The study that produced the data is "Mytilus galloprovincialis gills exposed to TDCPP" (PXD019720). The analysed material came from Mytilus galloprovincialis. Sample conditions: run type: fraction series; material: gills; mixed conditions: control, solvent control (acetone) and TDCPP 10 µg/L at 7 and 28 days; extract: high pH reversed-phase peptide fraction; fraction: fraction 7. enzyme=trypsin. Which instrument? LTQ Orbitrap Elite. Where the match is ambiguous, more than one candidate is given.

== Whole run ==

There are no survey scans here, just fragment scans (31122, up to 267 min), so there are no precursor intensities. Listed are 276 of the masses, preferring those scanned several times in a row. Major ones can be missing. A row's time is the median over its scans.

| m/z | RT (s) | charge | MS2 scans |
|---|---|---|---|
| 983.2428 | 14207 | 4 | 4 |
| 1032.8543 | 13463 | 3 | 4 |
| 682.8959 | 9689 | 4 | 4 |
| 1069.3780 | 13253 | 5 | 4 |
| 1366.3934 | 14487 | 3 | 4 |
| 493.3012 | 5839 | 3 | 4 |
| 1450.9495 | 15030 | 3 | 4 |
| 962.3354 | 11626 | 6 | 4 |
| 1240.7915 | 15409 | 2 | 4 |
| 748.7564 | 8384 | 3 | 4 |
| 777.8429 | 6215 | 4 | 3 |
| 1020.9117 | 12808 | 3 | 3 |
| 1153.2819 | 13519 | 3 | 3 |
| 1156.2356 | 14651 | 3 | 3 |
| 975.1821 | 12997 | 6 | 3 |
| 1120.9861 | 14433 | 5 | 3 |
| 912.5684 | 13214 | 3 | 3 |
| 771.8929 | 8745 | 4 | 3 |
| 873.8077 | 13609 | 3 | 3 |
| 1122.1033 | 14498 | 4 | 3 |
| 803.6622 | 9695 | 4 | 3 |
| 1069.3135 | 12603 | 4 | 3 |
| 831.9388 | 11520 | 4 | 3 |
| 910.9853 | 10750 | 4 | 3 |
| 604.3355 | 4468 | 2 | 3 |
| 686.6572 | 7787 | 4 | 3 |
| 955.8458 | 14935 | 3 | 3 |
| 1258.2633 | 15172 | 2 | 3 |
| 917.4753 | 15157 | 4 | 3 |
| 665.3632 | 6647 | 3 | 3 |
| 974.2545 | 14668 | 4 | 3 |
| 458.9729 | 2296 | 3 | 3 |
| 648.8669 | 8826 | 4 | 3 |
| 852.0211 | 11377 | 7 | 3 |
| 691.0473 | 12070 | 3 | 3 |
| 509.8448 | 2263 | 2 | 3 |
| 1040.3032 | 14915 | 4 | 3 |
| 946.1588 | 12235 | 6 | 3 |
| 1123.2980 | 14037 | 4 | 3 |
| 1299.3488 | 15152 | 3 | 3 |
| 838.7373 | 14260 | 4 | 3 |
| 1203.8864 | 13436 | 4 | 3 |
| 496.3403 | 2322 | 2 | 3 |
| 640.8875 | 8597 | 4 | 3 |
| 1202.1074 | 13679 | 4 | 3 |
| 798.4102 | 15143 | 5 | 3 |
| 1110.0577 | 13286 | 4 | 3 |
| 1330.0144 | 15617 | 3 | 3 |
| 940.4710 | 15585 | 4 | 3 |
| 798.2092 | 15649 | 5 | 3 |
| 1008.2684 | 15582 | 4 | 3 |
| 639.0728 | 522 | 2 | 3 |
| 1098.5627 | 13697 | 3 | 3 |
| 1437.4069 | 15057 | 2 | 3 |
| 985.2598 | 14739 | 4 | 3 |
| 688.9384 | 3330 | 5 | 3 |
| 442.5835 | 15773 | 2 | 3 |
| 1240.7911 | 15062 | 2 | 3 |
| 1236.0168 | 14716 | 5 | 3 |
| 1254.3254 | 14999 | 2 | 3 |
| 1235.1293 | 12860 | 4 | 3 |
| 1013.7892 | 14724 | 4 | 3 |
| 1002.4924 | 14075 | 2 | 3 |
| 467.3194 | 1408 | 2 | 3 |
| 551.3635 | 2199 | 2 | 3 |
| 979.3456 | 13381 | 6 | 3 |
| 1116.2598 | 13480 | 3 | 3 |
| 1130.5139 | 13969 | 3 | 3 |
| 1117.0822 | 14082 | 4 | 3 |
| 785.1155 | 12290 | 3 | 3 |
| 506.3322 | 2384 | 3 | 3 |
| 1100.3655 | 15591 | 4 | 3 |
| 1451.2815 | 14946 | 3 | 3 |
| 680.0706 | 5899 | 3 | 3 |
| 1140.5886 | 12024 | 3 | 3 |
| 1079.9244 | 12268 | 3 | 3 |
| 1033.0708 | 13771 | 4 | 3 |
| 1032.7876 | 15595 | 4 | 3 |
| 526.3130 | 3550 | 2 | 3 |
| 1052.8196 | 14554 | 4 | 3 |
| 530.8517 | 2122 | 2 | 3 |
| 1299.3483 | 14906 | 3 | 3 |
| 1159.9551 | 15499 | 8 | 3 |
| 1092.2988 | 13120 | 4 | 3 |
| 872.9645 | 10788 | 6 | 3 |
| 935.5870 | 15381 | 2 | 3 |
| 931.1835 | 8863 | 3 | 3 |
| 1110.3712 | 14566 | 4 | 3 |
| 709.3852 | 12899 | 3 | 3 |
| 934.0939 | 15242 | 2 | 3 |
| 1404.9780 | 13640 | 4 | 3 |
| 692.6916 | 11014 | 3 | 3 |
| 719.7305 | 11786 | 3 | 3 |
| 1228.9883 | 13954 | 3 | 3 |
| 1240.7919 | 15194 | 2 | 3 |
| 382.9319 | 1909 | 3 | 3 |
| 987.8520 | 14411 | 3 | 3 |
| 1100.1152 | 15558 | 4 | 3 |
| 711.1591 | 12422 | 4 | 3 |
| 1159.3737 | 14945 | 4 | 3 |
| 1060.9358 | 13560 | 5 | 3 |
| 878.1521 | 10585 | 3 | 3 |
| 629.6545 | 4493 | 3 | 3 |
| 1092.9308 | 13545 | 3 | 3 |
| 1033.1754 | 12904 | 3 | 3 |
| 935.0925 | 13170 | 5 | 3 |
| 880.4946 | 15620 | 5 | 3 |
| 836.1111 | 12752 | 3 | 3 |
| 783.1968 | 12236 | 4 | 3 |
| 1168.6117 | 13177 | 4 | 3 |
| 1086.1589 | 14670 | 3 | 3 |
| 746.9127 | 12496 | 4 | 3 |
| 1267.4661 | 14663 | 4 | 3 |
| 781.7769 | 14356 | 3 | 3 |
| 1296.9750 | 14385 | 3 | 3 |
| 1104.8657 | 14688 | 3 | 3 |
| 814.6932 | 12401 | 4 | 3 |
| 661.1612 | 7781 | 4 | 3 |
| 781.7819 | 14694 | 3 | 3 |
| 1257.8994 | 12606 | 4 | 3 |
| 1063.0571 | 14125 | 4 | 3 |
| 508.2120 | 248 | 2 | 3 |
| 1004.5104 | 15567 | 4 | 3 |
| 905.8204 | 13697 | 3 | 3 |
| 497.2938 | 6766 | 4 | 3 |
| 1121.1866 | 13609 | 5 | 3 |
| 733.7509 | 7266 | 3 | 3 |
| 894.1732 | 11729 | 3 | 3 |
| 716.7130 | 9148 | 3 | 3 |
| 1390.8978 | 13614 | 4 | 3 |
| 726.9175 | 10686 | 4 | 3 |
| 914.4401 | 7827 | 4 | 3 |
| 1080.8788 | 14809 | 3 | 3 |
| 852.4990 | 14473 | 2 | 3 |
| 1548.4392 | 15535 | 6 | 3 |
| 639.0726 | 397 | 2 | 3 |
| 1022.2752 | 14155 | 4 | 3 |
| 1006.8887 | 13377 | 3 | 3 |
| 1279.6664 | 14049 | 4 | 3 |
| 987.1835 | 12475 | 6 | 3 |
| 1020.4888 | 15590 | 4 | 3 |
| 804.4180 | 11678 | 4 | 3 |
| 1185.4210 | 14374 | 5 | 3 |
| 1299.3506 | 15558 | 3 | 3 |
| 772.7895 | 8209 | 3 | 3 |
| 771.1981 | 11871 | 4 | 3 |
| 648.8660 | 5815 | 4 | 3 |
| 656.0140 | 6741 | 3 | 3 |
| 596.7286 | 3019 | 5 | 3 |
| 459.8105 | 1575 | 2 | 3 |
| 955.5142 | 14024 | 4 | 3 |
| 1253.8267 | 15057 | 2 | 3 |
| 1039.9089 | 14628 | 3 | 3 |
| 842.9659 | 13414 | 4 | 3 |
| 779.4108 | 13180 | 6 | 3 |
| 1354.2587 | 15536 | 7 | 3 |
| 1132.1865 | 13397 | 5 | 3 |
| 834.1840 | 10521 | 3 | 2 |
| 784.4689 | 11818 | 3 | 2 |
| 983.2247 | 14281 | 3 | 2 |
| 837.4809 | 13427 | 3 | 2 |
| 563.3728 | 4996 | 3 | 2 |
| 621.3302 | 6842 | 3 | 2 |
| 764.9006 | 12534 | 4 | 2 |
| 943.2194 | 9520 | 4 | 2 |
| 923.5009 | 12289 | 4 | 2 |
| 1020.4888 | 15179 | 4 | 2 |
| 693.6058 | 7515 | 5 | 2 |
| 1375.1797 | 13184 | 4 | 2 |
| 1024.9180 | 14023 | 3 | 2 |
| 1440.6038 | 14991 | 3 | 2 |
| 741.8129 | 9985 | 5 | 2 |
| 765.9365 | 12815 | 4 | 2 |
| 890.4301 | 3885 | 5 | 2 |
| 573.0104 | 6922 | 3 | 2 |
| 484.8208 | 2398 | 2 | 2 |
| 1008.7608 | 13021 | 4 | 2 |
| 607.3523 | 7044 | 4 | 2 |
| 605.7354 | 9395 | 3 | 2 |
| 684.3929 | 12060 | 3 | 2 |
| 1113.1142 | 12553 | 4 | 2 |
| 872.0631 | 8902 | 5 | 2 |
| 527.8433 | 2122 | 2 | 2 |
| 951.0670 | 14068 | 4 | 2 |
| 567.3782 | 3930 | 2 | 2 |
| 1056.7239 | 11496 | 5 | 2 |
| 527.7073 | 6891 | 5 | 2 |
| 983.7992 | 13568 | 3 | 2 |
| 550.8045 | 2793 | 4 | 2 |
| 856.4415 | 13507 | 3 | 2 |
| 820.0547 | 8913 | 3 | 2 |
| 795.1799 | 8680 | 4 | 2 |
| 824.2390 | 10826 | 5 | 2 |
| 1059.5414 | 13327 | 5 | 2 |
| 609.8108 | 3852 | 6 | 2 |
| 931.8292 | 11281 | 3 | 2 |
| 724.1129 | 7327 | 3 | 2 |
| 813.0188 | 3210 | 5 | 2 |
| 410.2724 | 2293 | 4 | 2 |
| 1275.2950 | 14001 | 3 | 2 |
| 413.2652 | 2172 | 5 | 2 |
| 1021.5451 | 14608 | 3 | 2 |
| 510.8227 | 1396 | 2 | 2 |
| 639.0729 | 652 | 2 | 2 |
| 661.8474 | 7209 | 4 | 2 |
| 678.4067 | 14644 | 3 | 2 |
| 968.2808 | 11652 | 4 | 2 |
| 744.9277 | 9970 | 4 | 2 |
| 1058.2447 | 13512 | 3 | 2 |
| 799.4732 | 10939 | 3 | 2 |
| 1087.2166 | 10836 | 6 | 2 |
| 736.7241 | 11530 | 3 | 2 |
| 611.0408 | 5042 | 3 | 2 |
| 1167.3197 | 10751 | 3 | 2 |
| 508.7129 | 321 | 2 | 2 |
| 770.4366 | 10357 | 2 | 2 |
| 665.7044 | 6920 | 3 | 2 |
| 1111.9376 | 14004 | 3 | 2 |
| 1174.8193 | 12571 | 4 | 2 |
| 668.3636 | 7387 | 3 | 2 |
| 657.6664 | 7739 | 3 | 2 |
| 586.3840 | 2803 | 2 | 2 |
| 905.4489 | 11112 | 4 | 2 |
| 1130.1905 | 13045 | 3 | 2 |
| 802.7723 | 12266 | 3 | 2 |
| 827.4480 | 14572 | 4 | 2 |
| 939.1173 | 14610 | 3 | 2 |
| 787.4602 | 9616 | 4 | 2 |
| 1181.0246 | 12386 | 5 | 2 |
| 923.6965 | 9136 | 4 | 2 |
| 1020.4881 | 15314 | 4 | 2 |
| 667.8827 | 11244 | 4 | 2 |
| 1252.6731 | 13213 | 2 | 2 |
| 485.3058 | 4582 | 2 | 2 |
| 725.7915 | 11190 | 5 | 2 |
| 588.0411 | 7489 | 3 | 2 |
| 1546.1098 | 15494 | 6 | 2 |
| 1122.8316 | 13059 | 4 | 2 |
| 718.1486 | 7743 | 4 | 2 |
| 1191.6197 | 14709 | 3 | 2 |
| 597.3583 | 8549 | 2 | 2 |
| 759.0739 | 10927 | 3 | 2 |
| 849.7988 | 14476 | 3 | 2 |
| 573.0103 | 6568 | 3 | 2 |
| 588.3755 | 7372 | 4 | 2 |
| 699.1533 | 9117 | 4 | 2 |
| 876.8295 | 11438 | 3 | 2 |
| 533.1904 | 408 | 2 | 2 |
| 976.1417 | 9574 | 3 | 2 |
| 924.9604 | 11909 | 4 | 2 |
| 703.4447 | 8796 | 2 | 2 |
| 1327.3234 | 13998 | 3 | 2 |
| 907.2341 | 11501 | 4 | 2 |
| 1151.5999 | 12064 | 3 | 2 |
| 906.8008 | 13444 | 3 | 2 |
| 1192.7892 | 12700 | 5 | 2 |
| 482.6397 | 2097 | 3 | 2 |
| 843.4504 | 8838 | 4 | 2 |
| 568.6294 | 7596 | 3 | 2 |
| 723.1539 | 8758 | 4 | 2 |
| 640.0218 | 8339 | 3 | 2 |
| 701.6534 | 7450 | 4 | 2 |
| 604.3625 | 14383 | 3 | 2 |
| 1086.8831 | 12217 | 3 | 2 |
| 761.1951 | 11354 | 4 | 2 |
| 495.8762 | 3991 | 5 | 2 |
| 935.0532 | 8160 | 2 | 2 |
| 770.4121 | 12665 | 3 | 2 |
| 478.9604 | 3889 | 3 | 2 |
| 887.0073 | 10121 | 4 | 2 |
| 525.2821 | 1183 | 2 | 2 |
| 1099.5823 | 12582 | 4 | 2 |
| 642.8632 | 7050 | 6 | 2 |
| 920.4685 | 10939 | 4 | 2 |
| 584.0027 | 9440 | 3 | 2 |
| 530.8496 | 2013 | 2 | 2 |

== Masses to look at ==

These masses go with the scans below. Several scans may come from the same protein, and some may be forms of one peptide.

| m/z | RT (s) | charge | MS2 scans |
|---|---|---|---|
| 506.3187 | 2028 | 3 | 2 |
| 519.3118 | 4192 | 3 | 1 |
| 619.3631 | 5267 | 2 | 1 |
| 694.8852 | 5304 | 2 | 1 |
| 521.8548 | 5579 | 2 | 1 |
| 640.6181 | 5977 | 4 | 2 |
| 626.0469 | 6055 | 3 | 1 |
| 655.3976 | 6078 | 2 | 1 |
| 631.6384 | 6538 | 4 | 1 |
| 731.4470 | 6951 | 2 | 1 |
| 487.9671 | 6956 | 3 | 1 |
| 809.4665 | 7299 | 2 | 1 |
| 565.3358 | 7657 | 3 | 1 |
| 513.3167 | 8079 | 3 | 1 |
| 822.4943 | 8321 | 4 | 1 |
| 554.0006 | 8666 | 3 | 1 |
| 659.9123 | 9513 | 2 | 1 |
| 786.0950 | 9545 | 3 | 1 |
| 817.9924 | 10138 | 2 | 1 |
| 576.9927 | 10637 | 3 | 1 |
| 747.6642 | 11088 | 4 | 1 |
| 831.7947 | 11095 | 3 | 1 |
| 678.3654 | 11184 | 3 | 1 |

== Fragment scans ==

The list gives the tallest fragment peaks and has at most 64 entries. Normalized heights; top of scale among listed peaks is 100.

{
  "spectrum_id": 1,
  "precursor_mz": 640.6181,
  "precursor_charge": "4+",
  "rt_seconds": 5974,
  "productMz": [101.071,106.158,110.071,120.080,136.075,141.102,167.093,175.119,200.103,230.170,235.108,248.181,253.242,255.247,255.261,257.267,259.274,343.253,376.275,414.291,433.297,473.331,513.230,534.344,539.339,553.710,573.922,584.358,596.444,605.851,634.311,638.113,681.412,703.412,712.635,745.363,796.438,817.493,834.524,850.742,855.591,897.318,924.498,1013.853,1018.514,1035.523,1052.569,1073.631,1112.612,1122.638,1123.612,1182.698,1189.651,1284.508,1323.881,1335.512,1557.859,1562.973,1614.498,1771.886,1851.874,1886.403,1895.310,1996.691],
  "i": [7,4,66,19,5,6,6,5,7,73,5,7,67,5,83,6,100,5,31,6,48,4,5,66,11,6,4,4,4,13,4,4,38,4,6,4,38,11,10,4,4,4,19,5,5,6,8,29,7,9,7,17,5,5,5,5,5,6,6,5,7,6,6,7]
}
Peptide: (tmt)-SK(tmt)DVQGHLLAQQDFTGK(tmt) [very high]
Protein: Nesprin-1 (MGAL_10B084131, A0A8B6BKF2)
Annotation: 230.170 (intact tag); 110.071 (imm. H); 534.344 (y3); 433.297 (y2); 796.438 (y5); 681.412 (y4); 376.275 (y1); 1073.631 (b6); 120.080 (imm. F); 924.498 (y6); 605.851 (b7 2+); 101.071 (imm. Q); 1035.523 (y7-NH3)

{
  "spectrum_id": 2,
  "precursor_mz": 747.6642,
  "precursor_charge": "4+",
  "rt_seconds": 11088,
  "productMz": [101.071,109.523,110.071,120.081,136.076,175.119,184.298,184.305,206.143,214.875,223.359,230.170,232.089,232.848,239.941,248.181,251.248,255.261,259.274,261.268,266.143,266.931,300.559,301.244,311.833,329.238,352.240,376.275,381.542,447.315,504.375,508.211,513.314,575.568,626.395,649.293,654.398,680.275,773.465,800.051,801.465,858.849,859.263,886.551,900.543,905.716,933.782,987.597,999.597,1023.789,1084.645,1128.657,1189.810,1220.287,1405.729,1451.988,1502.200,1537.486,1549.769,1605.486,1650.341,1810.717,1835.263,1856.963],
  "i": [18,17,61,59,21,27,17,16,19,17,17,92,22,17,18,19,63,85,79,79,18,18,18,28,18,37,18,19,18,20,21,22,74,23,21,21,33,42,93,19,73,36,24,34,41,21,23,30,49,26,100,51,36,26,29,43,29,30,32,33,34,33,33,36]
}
Peptide: (tmt)-VPVEFVVQHNENANPPTLFLPLQR [very high]
Protein: Mannosyl-oligosaccharide glucosidase (MGAL_10B082027, A0A8B6FVC7)
Annotation: 1084.645 (y9); 773.465 (y6); 230.170 (intact tag); 513.314 (y4); 801.465 (b5); 110.071 (imm. H); 120.081 (imm. F); 999.597 (b7); 900.543 (b6); 329.238 (b1); 886.551 (y7); 654.398 (b4); 987.597 (y8); 301.244 (a1); 175.119 (y1); 626.395 (y5); 101.071 (imm. Q)

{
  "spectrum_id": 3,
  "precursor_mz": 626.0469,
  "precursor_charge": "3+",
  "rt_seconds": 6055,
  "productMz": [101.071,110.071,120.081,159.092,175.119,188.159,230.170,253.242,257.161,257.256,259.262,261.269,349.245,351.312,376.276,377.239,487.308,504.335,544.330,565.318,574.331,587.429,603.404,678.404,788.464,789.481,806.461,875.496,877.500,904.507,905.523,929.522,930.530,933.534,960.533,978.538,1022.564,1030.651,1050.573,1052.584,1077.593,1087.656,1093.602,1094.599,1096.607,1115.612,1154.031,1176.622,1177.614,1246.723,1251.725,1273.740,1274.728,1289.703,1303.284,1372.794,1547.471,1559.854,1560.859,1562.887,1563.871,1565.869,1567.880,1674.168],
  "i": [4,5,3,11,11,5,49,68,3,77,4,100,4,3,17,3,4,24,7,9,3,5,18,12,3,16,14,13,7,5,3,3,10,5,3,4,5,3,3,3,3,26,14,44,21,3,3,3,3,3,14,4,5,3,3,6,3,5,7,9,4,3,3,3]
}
Peptide: (tmt)-K(tmt)LGSQDWVQK(tmt) [very high]
Protein: 3-phosphoinositide-dependent protein kinase 1 (MGAL_10B078445, A0A8B6HLU0)
Annotation: 230.170 (intact tag); 1087.656 (b6); 504.335 (y2); 603.404 (y3); 376.276 (y1); 789.481 (y4); 159.092 (imm. W); 544.330 (b6 2+); 1372.794 (b8); 587.429 (b1); 904.507 (y5); 487.308 (y2-NH3); 1273.740 (b7); 101.071 (imm. Q); 1176.622 (y8); 1289.703 (y9)

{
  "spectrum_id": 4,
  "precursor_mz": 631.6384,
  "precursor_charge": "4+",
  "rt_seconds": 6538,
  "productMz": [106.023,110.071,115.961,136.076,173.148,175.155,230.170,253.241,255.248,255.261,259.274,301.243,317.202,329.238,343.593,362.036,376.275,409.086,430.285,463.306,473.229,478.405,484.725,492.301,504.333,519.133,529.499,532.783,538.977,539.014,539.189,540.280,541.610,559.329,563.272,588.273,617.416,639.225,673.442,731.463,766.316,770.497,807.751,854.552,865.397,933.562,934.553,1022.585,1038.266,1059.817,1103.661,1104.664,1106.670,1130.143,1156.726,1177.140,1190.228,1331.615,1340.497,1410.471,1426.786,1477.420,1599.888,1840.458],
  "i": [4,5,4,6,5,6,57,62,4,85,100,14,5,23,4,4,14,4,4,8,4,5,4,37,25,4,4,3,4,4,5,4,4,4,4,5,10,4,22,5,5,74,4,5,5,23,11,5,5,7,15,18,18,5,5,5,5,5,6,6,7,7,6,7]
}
Peptide: (tmt)-SIELK(tmt)DK(tmt)YQNIGAK(tmt) [high]
Protein: Chaperonin GroEL (MGAL_10B065034, A0A8B6GSX9)
Annotation: 230.170 (intact tag); 504.333 (y3); 376.275 (y1); 617.416 (y4); 136.076 (imm. Y); 1022.585 (y7); 317.202 (b1); 731.463 (y5); 430.285 (b2); 559.329 (b3)

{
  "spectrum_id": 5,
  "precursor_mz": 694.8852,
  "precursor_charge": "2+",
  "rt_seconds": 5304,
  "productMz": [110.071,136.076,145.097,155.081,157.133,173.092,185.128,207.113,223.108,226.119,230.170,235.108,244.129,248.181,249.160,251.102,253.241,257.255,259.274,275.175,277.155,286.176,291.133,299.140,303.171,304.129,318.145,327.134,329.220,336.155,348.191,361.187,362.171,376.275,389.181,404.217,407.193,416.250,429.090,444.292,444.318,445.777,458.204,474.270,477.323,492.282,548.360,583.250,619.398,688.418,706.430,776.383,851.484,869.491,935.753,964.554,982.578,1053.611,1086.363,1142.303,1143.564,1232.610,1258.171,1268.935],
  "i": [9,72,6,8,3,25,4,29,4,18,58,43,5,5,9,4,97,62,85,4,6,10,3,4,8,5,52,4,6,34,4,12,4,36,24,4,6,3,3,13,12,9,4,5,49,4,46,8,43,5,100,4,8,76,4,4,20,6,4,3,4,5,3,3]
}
Peptide: YATALYSAATK(tmt) [very high]
Protein: Oligomycin sensitivity conferral protein (MGAL_10B052237, A0A8B6F8A8)
Annotation: 706.430 (y5); 869.491 (y6); 136.076 (imm. Y); 230.170 (intact tag); 318.145 (b3-H2O); 477.323 (y2); 548.360 (y3); 619.398 (y4); 235.108 (b2); 376.275 (y1); 336.155 (b3); 207.113 (a2); 173.092 (int(AT)); 389.181 (b4-H2O); 982.578 (y7); 226.119 (int(ATA-H2O)); 286.176 (int(TAL)); 249.160 (int(LY-CO)); 851.484 (y6-H2O); 155.081 (int(AT-H2O)); 145.097 (int(AT-CO)); 407.193 (b4); 277.155 (int(LY)); 1053.611 (y8); 244.129 (int(ATA)); 688.418 (y5-H2O); 348.191 (int(ALY)); 185.128 (int(AL)); 223.108 (int(YS-CO)); 251.102 (int(YS)); 157.133 (int(AL-CO))

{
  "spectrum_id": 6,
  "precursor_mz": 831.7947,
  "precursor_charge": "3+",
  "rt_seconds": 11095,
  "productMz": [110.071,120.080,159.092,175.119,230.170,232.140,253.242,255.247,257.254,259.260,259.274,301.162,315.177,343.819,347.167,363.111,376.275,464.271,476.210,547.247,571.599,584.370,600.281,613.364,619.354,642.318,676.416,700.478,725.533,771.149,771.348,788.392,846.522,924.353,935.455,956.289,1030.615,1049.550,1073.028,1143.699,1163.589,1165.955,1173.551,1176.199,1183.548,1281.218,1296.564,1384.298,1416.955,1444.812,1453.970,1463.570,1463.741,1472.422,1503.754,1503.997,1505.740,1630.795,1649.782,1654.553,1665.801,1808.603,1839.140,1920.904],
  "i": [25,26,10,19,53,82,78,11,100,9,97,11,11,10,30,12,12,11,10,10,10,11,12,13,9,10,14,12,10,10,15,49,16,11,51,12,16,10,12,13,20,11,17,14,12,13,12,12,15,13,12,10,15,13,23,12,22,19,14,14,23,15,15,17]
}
Peptide: (tmt)-QK(tmt)LSDLTSNLFGALAEN(deam)GR [very high]
Protein: Oligomycin sensitivity conferral protein (MGAL_10B052237, A0A8B6F8A8)
Annotation: 232.140 (y2); 230.170 (intact tag); 935.455 (y9); 788.392 (y8); 347.167 (y3); 120.080 (imm. F); 1665.801 (y16); 175.119 (y1); 1030.615 (b5); 1463.741 (y14); 1143.699 (b6); 476.210 (y4); 642.318 (y6-H2O); 547.247 (y5)

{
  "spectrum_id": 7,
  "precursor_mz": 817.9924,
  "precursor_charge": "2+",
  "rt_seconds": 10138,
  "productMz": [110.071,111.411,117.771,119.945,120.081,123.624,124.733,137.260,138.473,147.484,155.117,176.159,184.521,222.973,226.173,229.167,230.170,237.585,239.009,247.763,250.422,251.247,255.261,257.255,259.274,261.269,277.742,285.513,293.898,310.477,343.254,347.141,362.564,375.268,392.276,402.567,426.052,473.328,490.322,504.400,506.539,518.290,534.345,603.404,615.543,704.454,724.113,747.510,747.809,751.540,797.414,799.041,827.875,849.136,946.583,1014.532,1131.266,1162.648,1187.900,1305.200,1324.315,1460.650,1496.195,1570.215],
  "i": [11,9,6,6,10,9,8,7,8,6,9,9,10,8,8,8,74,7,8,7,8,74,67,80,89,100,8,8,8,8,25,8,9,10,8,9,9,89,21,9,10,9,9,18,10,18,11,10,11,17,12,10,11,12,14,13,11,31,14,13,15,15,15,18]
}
Peptide: (tmt)-LFLTLETDPK(tmt) [very high]
Protein: Oligomycin sensitivity conferral protein (MGAL_10B052237, A0A8B6F8A8)
Annotation: 473.328 (y2); 230.170 (intact tag); 1162.648 (b8); 343.254 (b1); 490.322 (b2); 704.454 (b4); 603.404 (b3); 946.583 (b6); 120.081 (imm. F)

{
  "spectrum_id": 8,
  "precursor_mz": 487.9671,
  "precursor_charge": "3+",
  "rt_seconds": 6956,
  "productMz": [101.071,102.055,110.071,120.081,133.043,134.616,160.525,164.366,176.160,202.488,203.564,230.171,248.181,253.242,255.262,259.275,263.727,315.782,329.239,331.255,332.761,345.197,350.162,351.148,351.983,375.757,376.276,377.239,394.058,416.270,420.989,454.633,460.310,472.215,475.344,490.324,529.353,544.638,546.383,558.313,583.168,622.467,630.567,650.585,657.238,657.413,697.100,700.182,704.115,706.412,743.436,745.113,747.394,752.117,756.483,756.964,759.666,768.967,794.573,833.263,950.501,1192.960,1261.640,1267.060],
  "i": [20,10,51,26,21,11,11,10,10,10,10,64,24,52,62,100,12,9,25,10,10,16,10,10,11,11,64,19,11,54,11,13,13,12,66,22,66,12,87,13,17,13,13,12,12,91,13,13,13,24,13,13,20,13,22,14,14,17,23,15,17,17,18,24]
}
Peptide: (tmt)-VSLQVC(cam)AVK(tmt) [very high]
Protein: Chaperonin GroEL (MGAL_10B065034, A0A8B6GSX9)
Annotation: 657.413 (b4); 546.383 (y3); 529.353 (b3); 475.344 (y2); 230.171 (intact tag); 376.276 (y1); 416.270 (b2); 329.239 (b1); 706.412 (y4); 756.483 (b5); 133.043 (imm. C(cam)); 101.071 (imm. Q); 345.197 (y4-NH3 2+)

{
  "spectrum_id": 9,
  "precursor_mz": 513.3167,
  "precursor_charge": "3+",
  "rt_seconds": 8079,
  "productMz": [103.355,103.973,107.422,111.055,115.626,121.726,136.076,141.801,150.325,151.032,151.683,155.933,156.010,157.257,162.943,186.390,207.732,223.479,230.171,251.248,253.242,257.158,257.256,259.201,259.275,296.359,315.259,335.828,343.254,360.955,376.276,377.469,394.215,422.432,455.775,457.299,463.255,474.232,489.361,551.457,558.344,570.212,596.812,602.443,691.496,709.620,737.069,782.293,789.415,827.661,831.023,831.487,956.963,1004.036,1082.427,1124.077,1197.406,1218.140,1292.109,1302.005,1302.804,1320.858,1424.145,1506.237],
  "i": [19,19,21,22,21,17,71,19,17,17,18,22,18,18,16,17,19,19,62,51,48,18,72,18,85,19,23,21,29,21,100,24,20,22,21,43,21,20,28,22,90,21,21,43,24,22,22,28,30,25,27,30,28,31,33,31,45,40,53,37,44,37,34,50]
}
Peptide: (tmt)-INTYTNLIK(tmt) [very high]
Protein: Oligomycin sensitivity conferral protein (MGAL_10B052237, A0A8B6F8A8)
Annotation: 376.276 (y1); 558.344 (b3); 136.076 (imm. Y); 230.171 (intact tag); 457.299 (b2); 602.443 (y3); 343.254 (b1); 489.361 (y2); 315.259 (a1)

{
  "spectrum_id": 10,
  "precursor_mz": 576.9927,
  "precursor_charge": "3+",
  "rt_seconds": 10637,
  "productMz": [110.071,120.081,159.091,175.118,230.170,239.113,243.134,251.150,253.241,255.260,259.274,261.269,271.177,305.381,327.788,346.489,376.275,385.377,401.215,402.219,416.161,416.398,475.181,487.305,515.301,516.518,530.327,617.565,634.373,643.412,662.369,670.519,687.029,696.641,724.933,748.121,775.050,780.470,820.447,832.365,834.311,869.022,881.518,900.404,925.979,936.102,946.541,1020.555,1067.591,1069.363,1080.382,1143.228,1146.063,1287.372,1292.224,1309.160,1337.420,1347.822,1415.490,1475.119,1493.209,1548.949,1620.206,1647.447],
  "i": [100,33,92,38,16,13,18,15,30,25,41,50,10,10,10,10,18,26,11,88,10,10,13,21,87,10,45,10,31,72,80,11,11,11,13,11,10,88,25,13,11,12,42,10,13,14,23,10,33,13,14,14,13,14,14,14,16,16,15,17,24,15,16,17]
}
Peptide: (tmt)-GDIFWTHLELLR [very high]
Protein: GA-binding protein transcription factor, alpha (MGAL_10B094391, A0A8B6BM16)
Annotation: 110.071 (imm. H); 159.091 (imm. W); 402.219 (b2); 780.470 (y6); 515.301 (b3); 662.369 (b4); 643.412 (y5); 530.327 (y4); 881.518 (y7); 175.118 (y1); 1067.591 (y8); 120.081 (imm. F); 634.373 (a4); 487.305 (a3); 243.134 (int(LE)); 230.170 (intact tag); 251.150 (int(HL)); 239.113 (int(TH)); 271.177 (y2-NH3)

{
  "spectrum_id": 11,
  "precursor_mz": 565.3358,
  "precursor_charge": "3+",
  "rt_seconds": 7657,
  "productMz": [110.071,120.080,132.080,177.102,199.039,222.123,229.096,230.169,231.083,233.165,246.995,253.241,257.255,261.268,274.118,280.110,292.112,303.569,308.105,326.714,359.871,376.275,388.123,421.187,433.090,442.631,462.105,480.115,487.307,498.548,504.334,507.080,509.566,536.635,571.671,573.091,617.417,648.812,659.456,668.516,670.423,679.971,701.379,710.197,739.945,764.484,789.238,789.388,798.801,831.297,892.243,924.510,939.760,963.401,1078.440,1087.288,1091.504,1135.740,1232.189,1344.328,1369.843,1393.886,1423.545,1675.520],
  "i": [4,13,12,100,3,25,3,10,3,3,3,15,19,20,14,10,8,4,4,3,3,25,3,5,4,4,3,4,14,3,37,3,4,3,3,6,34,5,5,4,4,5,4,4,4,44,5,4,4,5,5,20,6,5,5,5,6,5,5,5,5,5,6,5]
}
Peptide: none found

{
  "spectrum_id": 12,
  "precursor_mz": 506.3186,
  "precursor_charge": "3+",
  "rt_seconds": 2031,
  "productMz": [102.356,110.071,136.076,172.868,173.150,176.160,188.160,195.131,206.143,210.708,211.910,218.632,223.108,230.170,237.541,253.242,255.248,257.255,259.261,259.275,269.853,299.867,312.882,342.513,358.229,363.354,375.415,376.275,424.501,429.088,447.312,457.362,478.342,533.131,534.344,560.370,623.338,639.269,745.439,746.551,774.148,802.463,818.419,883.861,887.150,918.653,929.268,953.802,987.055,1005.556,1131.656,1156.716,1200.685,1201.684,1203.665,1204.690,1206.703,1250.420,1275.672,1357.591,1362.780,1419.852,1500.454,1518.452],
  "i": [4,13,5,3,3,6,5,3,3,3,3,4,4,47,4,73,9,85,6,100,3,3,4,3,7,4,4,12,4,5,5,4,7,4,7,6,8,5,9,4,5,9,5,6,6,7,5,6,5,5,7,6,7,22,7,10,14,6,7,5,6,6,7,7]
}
Peptide: (tmt)-QK(tmt)GPNSAK(tmt) [high]
Protein: Mannosyl-oligosaccharide glucosidase (MGAL_10B082027, A0A8B6FVC7)
Annotation: 230.170 (intact tag); 376.275 (y1); 802.463 (y6); 745.439 (y5); 358.229 (b1); 534.344 (y3); 447.312 (y2)

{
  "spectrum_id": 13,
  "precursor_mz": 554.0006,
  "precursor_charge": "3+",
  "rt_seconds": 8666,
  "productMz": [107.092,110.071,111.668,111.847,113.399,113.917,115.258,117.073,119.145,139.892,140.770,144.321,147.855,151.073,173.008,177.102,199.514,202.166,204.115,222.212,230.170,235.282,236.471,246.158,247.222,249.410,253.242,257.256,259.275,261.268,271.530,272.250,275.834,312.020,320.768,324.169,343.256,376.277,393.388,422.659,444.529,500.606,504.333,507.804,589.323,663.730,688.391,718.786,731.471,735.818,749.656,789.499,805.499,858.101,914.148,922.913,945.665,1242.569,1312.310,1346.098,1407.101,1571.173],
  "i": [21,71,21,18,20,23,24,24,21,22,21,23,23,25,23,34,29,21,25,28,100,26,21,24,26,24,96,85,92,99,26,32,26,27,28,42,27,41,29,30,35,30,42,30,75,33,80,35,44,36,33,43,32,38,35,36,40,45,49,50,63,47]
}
Peptide: (tmt)-DMIVVAANLQK(tmt) [moderate]
Protein: non-specific serine/threonine protein kinase (MGAL_10B056682, A0A8B6DZ78), if the peptide is right
Annotation: 230.170 (intact tag); 688.391 (b4); 589.323 (b3); 731.471 (y4); 504.333 (y2); 376.277 (y1)

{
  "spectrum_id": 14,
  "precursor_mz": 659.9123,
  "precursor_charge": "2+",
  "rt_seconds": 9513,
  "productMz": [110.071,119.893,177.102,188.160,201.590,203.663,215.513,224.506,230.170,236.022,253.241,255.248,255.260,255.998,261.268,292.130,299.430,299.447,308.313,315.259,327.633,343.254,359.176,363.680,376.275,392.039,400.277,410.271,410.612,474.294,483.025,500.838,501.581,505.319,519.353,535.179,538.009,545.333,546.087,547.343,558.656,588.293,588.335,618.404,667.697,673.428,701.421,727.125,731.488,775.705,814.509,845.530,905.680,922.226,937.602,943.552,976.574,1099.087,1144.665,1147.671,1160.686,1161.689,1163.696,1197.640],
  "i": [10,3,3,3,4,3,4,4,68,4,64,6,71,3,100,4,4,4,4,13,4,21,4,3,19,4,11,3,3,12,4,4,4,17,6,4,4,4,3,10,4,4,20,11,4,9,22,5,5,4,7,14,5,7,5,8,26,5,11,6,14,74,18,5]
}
Peptide: (tmt)-LMNLLEK(tmt) [high]
Protein: Nesprin-1 (MGAL_10B084131, A0A8B6BKF2)
Annotation: 230.170 (intact tag); 976.574 (y6); 701.421 (b4); 343.254 (b1); 588.335 (b3); 376.275 (y1); 505.319 (y2); 845.530 (y5); 315.259 (a1); 474.294 (b2); 618.404 (y3); 673.428 (a4); 943.552 (b6); 814.509 (b5); 731.488 (y4); 359.176 (int(MNL))

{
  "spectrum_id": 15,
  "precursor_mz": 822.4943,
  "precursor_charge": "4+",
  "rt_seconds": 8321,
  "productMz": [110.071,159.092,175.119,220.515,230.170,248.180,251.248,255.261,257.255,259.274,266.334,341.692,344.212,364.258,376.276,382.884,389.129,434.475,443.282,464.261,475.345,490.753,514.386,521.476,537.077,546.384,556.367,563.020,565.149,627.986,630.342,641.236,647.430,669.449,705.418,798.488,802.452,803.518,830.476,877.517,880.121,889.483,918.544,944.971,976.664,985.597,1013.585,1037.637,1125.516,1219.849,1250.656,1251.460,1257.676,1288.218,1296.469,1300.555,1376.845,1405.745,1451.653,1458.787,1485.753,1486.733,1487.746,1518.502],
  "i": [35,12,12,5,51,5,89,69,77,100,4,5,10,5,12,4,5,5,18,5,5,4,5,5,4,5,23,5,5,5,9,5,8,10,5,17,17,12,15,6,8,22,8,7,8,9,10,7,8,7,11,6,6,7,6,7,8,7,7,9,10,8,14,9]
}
Peptide: (tmt)-NVIIEQSWGSPK(tmt)ITK(tmt)DGVTVAK(tmt) [very high]
Protein: Chaperonin GroEL (MGAL_10B065034, A0A8B6GSX9)
Annotation: 230.170 (intact tag); 556.367 (b3); 443.282 (b2); 798.488 (b5); 376.276 (y1); 803.518 (y6); 159.092 (imm. W); 669.449 (b4); 344.212 (b1); 1013.585 (b7); 918.544 (y7); 647.430 (y4); 1376.845 (y9); 546.384 (y3)

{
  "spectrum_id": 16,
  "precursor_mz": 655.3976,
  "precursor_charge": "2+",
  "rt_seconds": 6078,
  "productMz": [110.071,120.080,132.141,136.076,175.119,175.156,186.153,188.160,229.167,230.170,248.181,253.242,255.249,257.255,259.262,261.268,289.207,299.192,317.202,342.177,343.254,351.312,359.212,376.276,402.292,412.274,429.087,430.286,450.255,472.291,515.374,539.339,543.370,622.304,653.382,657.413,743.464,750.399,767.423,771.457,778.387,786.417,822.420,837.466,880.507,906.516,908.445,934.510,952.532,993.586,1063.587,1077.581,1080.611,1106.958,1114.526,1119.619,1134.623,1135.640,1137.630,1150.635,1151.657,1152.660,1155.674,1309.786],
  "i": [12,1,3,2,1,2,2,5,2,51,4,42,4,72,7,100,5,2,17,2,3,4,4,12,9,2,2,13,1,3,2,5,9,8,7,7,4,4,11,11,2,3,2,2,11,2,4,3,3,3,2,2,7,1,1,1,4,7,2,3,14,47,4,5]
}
Peptide: (tmt)-SILNNYK(tmt) [very high]
Protein: MACPF domain-containing protein (MGAL_10B041098, A0A8B6H884)
Annotation: 230.170 (intact tag); 317.202 (b1); 430.286 (b2); 376.276 (y1); 880.507 (y5); 767.423 (y4); 771.457 (b5); 402.292 (a2); 543.370 (b3); 657.413 (b4); 653.382 (y3); 539.339 (y2); 289.207 (a1); 1309.786 (prec); 743.464 (a5); 750.399 (y4-NH3); 993.586 (y6); 515.374 (a3); 136.076 (imm. Y); 342.177 (int(LNN)); 412.274 (b2-H2O)

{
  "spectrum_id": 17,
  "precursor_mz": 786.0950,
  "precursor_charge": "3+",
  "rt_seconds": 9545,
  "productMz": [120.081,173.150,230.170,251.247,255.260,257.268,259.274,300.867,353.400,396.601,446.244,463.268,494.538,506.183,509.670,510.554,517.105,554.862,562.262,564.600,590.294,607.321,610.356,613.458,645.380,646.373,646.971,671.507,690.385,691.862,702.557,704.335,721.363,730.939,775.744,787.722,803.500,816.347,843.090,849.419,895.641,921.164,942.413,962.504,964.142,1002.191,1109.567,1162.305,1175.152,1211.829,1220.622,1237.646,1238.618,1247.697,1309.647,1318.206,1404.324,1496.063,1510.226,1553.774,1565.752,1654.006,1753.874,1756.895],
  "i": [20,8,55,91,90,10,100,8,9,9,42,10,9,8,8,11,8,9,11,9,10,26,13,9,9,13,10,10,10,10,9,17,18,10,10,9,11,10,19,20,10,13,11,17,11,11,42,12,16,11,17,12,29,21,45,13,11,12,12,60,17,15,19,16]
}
Peptide: (tmt)-TDK(tmt)PFAEFLQNPTFSR [very high]
Protein: Oligomycin sensitivity conferral protein (MGAL_10B052237, A0A8B6F8A8)
Annotation: 1553.774 (y13); 230.170 (intact tag); 1309.647 (y11); 446.244 (b2); 1109.567 (y9); 1238.618 (y10); 607.321 (y5); 1247.697 (b7); 849.419 (y7); 120.081 (imm. F); 721.363 (y6); 962.504 (y8); 704.335 (y6-NH3); 803.500 (b3); 590.294 (y5-NH3)

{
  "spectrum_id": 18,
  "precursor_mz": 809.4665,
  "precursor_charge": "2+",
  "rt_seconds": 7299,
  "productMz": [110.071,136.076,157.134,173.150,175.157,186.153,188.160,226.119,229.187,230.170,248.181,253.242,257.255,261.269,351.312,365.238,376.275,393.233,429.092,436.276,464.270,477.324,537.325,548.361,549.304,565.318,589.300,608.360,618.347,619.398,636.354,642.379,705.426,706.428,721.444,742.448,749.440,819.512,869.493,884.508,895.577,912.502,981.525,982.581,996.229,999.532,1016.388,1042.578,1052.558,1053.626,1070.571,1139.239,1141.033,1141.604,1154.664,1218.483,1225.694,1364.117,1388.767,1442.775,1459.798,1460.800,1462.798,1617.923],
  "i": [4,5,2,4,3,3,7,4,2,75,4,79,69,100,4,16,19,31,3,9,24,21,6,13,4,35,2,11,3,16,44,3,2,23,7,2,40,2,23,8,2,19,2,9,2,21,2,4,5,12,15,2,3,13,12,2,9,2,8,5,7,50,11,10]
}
Against scan 5, this peptide measures about 229.16 Da heavier. Recurring here: scan 5's y1, y2, y3, y4, y5, y6 and y7. Moved by the same mass: that scan's b2 to 464.270, b3 to 565.318, b4 to 636.354.
Peptide: (tmt)-YATALYSAATK(tmt) [very high]
Protein: Oligomycin sensitivity conferral protein (MGAL_10B052237, A0A8B6F8A8)
Annotation: 230.170 (intact tag); 636.354 (b4); 749.440 (b5); 565.318 (b3); 393.233 (b1); 464.270 (b2); 869.493 (y6); 706.428 (y5); 477.324 (y2); 999.532 (b7); 912.502 (b6); 376.275 (y1); 365.238 (a1); 619.398 (y4); 1070.571 (b8); 1141.604 (b9); 548.361 (y3); 1154.664 (y9); 608.360 (a4); 1617.923 (prec); 982.581 (y7); 436.276 (a2); 1225.694 (y10); 884.508 (a6); 721.444 (a5); 537.325 (a3); 1052.558 (b8-H2O); 136.076 (imm. Y); 1042.578 (a8); 618.347 (b4-H2O); 981.525 (b7-H2O)

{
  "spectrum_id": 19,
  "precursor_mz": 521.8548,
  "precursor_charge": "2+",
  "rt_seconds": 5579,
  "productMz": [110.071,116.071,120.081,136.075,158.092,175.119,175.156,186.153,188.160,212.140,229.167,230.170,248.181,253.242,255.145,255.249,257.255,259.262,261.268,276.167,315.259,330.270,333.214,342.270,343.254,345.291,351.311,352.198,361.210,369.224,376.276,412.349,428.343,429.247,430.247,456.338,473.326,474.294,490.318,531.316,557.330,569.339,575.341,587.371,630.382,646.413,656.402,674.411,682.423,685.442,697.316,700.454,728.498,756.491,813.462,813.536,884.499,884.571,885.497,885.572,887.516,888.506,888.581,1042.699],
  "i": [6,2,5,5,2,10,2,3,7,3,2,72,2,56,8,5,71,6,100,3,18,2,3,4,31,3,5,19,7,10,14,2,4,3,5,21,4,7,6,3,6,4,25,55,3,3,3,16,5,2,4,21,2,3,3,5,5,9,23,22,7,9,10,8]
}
Peptide: unassigned

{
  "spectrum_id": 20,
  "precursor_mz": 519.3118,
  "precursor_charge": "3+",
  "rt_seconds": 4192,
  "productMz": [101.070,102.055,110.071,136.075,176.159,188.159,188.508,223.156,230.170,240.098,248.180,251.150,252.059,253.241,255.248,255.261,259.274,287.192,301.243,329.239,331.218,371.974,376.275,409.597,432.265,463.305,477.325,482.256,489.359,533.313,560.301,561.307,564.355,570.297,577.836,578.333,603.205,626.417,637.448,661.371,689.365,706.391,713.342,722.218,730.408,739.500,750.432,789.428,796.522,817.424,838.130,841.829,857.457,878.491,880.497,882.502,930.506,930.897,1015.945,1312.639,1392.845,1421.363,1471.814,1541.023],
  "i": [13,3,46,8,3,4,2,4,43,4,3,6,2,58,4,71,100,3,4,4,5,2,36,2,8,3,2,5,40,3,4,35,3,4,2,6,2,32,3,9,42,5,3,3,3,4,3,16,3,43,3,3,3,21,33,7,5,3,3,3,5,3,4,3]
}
Peptide: (tmt)-TTEQQIHLK(tmt) [very high]
Protein: ATP synthase subunit gamma (MGAL_10B036546, A0A8B6GU32)
Annotation: 110.071 (imm. H); 230.170 (intact tag); 817.424 (b5); 689.365 (b4); 489.359 (y2); 376.275 (y1); 561.307 (b3); 626.417 (y3); 789.428 (a5); 101.070 (imm. Q); 661.371 (a4); 432.265 (b2); 930.506 (b6); 331.218 (b1); 739.500 (y4); 533.313 (a3); 102.055 (imm. E)

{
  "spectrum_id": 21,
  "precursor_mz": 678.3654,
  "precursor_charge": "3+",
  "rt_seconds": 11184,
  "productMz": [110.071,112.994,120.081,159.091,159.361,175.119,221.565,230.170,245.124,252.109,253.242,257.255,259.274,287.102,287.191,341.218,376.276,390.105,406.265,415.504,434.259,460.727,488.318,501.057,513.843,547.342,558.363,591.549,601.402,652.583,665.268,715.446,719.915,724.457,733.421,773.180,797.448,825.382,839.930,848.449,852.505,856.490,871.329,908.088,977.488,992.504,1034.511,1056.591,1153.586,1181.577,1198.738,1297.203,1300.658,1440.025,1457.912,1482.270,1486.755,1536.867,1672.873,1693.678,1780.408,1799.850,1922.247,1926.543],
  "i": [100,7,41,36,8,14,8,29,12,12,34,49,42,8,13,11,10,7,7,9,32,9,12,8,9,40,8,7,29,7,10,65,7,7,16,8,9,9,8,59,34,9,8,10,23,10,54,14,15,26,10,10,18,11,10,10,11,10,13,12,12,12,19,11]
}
Peptide: (tmt)-GFLWDEGFHNLLISR [very high]
Protein: Mannosyl-oligosaccharide glucosidase (MGAL_10B082027, A0A8B6FVC7)
Annotation: 110.071 (imm. H); 715.446 (y6); 848.449 (b5); 1034.511 (b7); 120.081 (imm. F); 547.342 (b3); 159.091 (imm. W); 852.505 (y7); 434.259 (b2); 601.402 (y5); 230.170 (intact tag); 1181.577 (b8); 977.488 (b6); 1300.658 (y11); 733.421 (b4); 1153.586 (a8); 175.119 (y1); 1056.591 (y9); 287.191 (b1); 252.109 (int(HN)); 488.318 (y4); 245.124 (y2-NH3); 341.218 (int(NLL)); 406.265 (a2)

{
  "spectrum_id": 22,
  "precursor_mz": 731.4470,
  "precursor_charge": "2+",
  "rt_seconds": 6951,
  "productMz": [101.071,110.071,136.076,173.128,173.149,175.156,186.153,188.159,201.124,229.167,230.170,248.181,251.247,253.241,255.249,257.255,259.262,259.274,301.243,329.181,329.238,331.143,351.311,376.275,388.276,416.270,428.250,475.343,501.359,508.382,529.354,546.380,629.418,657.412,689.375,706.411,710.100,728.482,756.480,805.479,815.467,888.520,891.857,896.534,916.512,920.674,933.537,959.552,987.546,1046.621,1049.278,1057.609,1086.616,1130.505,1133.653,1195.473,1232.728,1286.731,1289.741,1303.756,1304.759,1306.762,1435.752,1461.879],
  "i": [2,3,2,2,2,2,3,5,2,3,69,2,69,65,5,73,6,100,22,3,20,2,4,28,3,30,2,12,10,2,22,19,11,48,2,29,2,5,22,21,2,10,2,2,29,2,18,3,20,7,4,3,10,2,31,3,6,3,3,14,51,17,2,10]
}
The same neutral mass as scan 8, in a different charge state and at about the same time. Recurring here: scan 8's b2, b3, b4, b5, y1, y2, y3 and y4.
Peptide: (tmt)-VSLQVC(cam)AVK(tmt) [very high]
Protein: Chaperonin GroEL (MGAL_10B065034, A0A8B6GSX9)
Annotation: 230.170 (intact tag); 657.412 (b4); 1133.653 (y8); 416.270 (b2); 706.411 (y4); 916.512 (b6); 376.275 (y1); 529.354 (b3); 756.480 (b5); 301.243 (a1); 805.479 (y5); 329.238 (b1); 987.546 (b7); 546.380 (y3); 933.537 (y6); 475.343 (y2); 629.418 (a4); 501.359 (a3); 1086.616 (b8); 1461.879 (prec); 888.520 (a6); 1046.621 (y7); 728.482 (a5); 329.181 (int(SLQ)); 959.552 (a7); 388.276 (a2); 173.128 (int(SL-CO)); 428.250 (int(SLQV)); 201.124 (int(SL)); 101.071 (imm. Q); 331.143 (int(VC(cam)A))

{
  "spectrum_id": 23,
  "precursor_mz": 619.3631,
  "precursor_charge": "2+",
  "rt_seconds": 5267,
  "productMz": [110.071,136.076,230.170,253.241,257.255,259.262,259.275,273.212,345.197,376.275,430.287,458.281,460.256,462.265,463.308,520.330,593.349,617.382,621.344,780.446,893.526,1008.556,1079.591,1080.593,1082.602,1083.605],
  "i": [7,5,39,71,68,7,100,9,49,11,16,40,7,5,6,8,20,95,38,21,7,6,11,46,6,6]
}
Peptide: (tmt)-DLYPGSK(tmt) [very high]
Protein: Cytochrome c oxidase subunit 1 (COI, A9X4S6)
Annotation: 617.382 (y4); 345.197 (b1); 458.281 (b2); 230.170 (intact tag); 621.344 (b3); 780.446 (y5); 593.349 (a3); 430.287 (a2); 376.275 (y1); 520.330 (y3); 893.526 (y6); 463.308 (y2); 136.076 (imm. Y)

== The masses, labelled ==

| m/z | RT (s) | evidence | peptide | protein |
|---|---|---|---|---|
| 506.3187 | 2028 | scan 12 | (tmt)-QK(tmt)GPNSAK(tmt) | Mannosyl-oligosaccharide glucosidase (A0A8B6FVC7) |
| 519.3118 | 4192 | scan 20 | (tmt)-TTEQQIHLK(tmt) | ATP synthase subunit gamma (A0A8B6GU32) |
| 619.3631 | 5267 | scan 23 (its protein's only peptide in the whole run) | (tmt)-DLYPGSK(tmt) | COI (rests on one peptide) |
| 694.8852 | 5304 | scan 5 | YATALYSAATK(tmt) | Oligomycin sensitivity conferral protein (A0A8B6F8A8) |
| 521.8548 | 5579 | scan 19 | unknown | - |
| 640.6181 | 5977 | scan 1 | (tmt)-SK(tmt)DVQGHLLAQQDFTGK(tmt) | Nesprin-1 (A0A8B6BKF2) |
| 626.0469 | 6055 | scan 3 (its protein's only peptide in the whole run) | (tmt)-K(tmt)LGSQDWVQK(tmt) | 3-phosphoinositide-dependent protein kinase 1 (A0A8B6HLU0) (rests on one peptide) |
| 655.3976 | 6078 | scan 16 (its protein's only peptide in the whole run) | (tmt)-SILNNYK(tmt) | MACPF domain-containing protein (A0A8B6H884) (rests on one peptide) |
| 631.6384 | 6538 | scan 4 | (tmt)-SIELK(tmt)DK(tmt)YQNIGAK(tmt) | Chaperonin GroEL (A0A8B6GSX9) |
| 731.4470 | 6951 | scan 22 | (tmt)-VSLQVC(cam)AVK(tmt) | Chaperonin GroEL (A0A8B6GSX9) |
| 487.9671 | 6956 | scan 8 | (tmt)-VSLQVC(cam)AVK(tmt) | Chaperonin GroEL (A0A8B6GSX9) |
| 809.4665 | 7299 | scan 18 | (tmt)-YATALYSAATK(tmt) | Oligomycin sensitivity conferral protein (A0A8B6F8A8) |
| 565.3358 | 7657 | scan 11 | unknown | - |
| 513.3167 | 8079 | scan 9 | (tmt)-INTYTNLIK(tmt) | Oligomycin sensitivity conferral protein (A0A8B6F8A8) |
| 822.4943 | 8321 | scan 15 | (tmt)-NVIIEQSWGSPK(tmt)ITK(tmt)DGVTVAK(tmt) | Chaperonin GroEL (A0A8B6GSX9) |
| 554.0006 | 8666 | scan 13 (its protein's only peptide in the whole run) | (tmt)-DMIVVAANLQK(tmt) (uncertain) | non-specific serine/threonine protein kinase (A0A8B6DZ78), if the peptide is right (rests on one peptide) |
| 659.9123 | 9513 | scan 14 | (tmt)-LMNLLEK(tmt) | Nesprin-1 (A0A8B6BKF2) |
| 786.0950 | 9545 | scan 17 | (tmt)-TDK(tmt)PFAEFLQNPTFSR | Oligomycin sensitivity conferral protein (A0A8B6F8A8) |
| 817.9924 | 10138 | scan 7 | (tmt)-LFLTLETDPK(tmt) | Oligomycin sensitivity conferral protein (A0A8B6F8A8) |
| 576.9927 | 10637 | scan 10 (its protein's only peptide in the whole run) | (tmt)-GDIFWTHLELLR | GA-binding protein transcription factor, alpha (A0A8B6BM16) (rests on one peptide) |
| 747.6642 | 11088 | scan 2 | (tmt)-VPVEFVVQHNENANPPTLFLPLQR | Mannosyl-oligosaccharide glucosidase (A0A8B6FVC7) |
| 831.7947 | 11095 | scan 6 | (tmt)-QK(tmt)LSDLTSNLFGALAEN(deam)GR | Oligomycin sensitivity conferral protein (A0A8B6F8A8) |
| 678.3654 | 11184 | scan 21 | (tmt)-GFLWDEGFHNLLISR | Mannosyl-oligosaccharide glucosidase (A0A8B6FVC7) |

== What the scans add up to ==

- Scans 1 and 14: 2 peptides of Nesprin-1 (MGAL_10B084131, A0A8B6BKF2). These scans cover residues 328-334 and 2535-2551 of its 3938 residues.
- Scans 2, 12 and 21: 3 peptides of Mannosyl-oligosaccharide glucosidase (MGAL_10B082027, A0A8B6FVC7). These scans cover residues 241-248, 418-432 and 469-492 of its 820 residues.
- Scans 4, 8, 15 and 22: 3 peptides of Chaperonin GroEL (MGAL_10B065034, A0A8B6GSX9). These scans cover residues 59-94 and 291-299 of its 541 residues.
- Scans 5, 6, 7, 9, 17 and 18: 5 peptides of Oligomycin sensitivity conferral protein (MGAL_10B052237, A0A8B6F8A8). These scans cover residues 36-46, 66-81, 95-113, 167-176 and 198-206 of its 209 residues.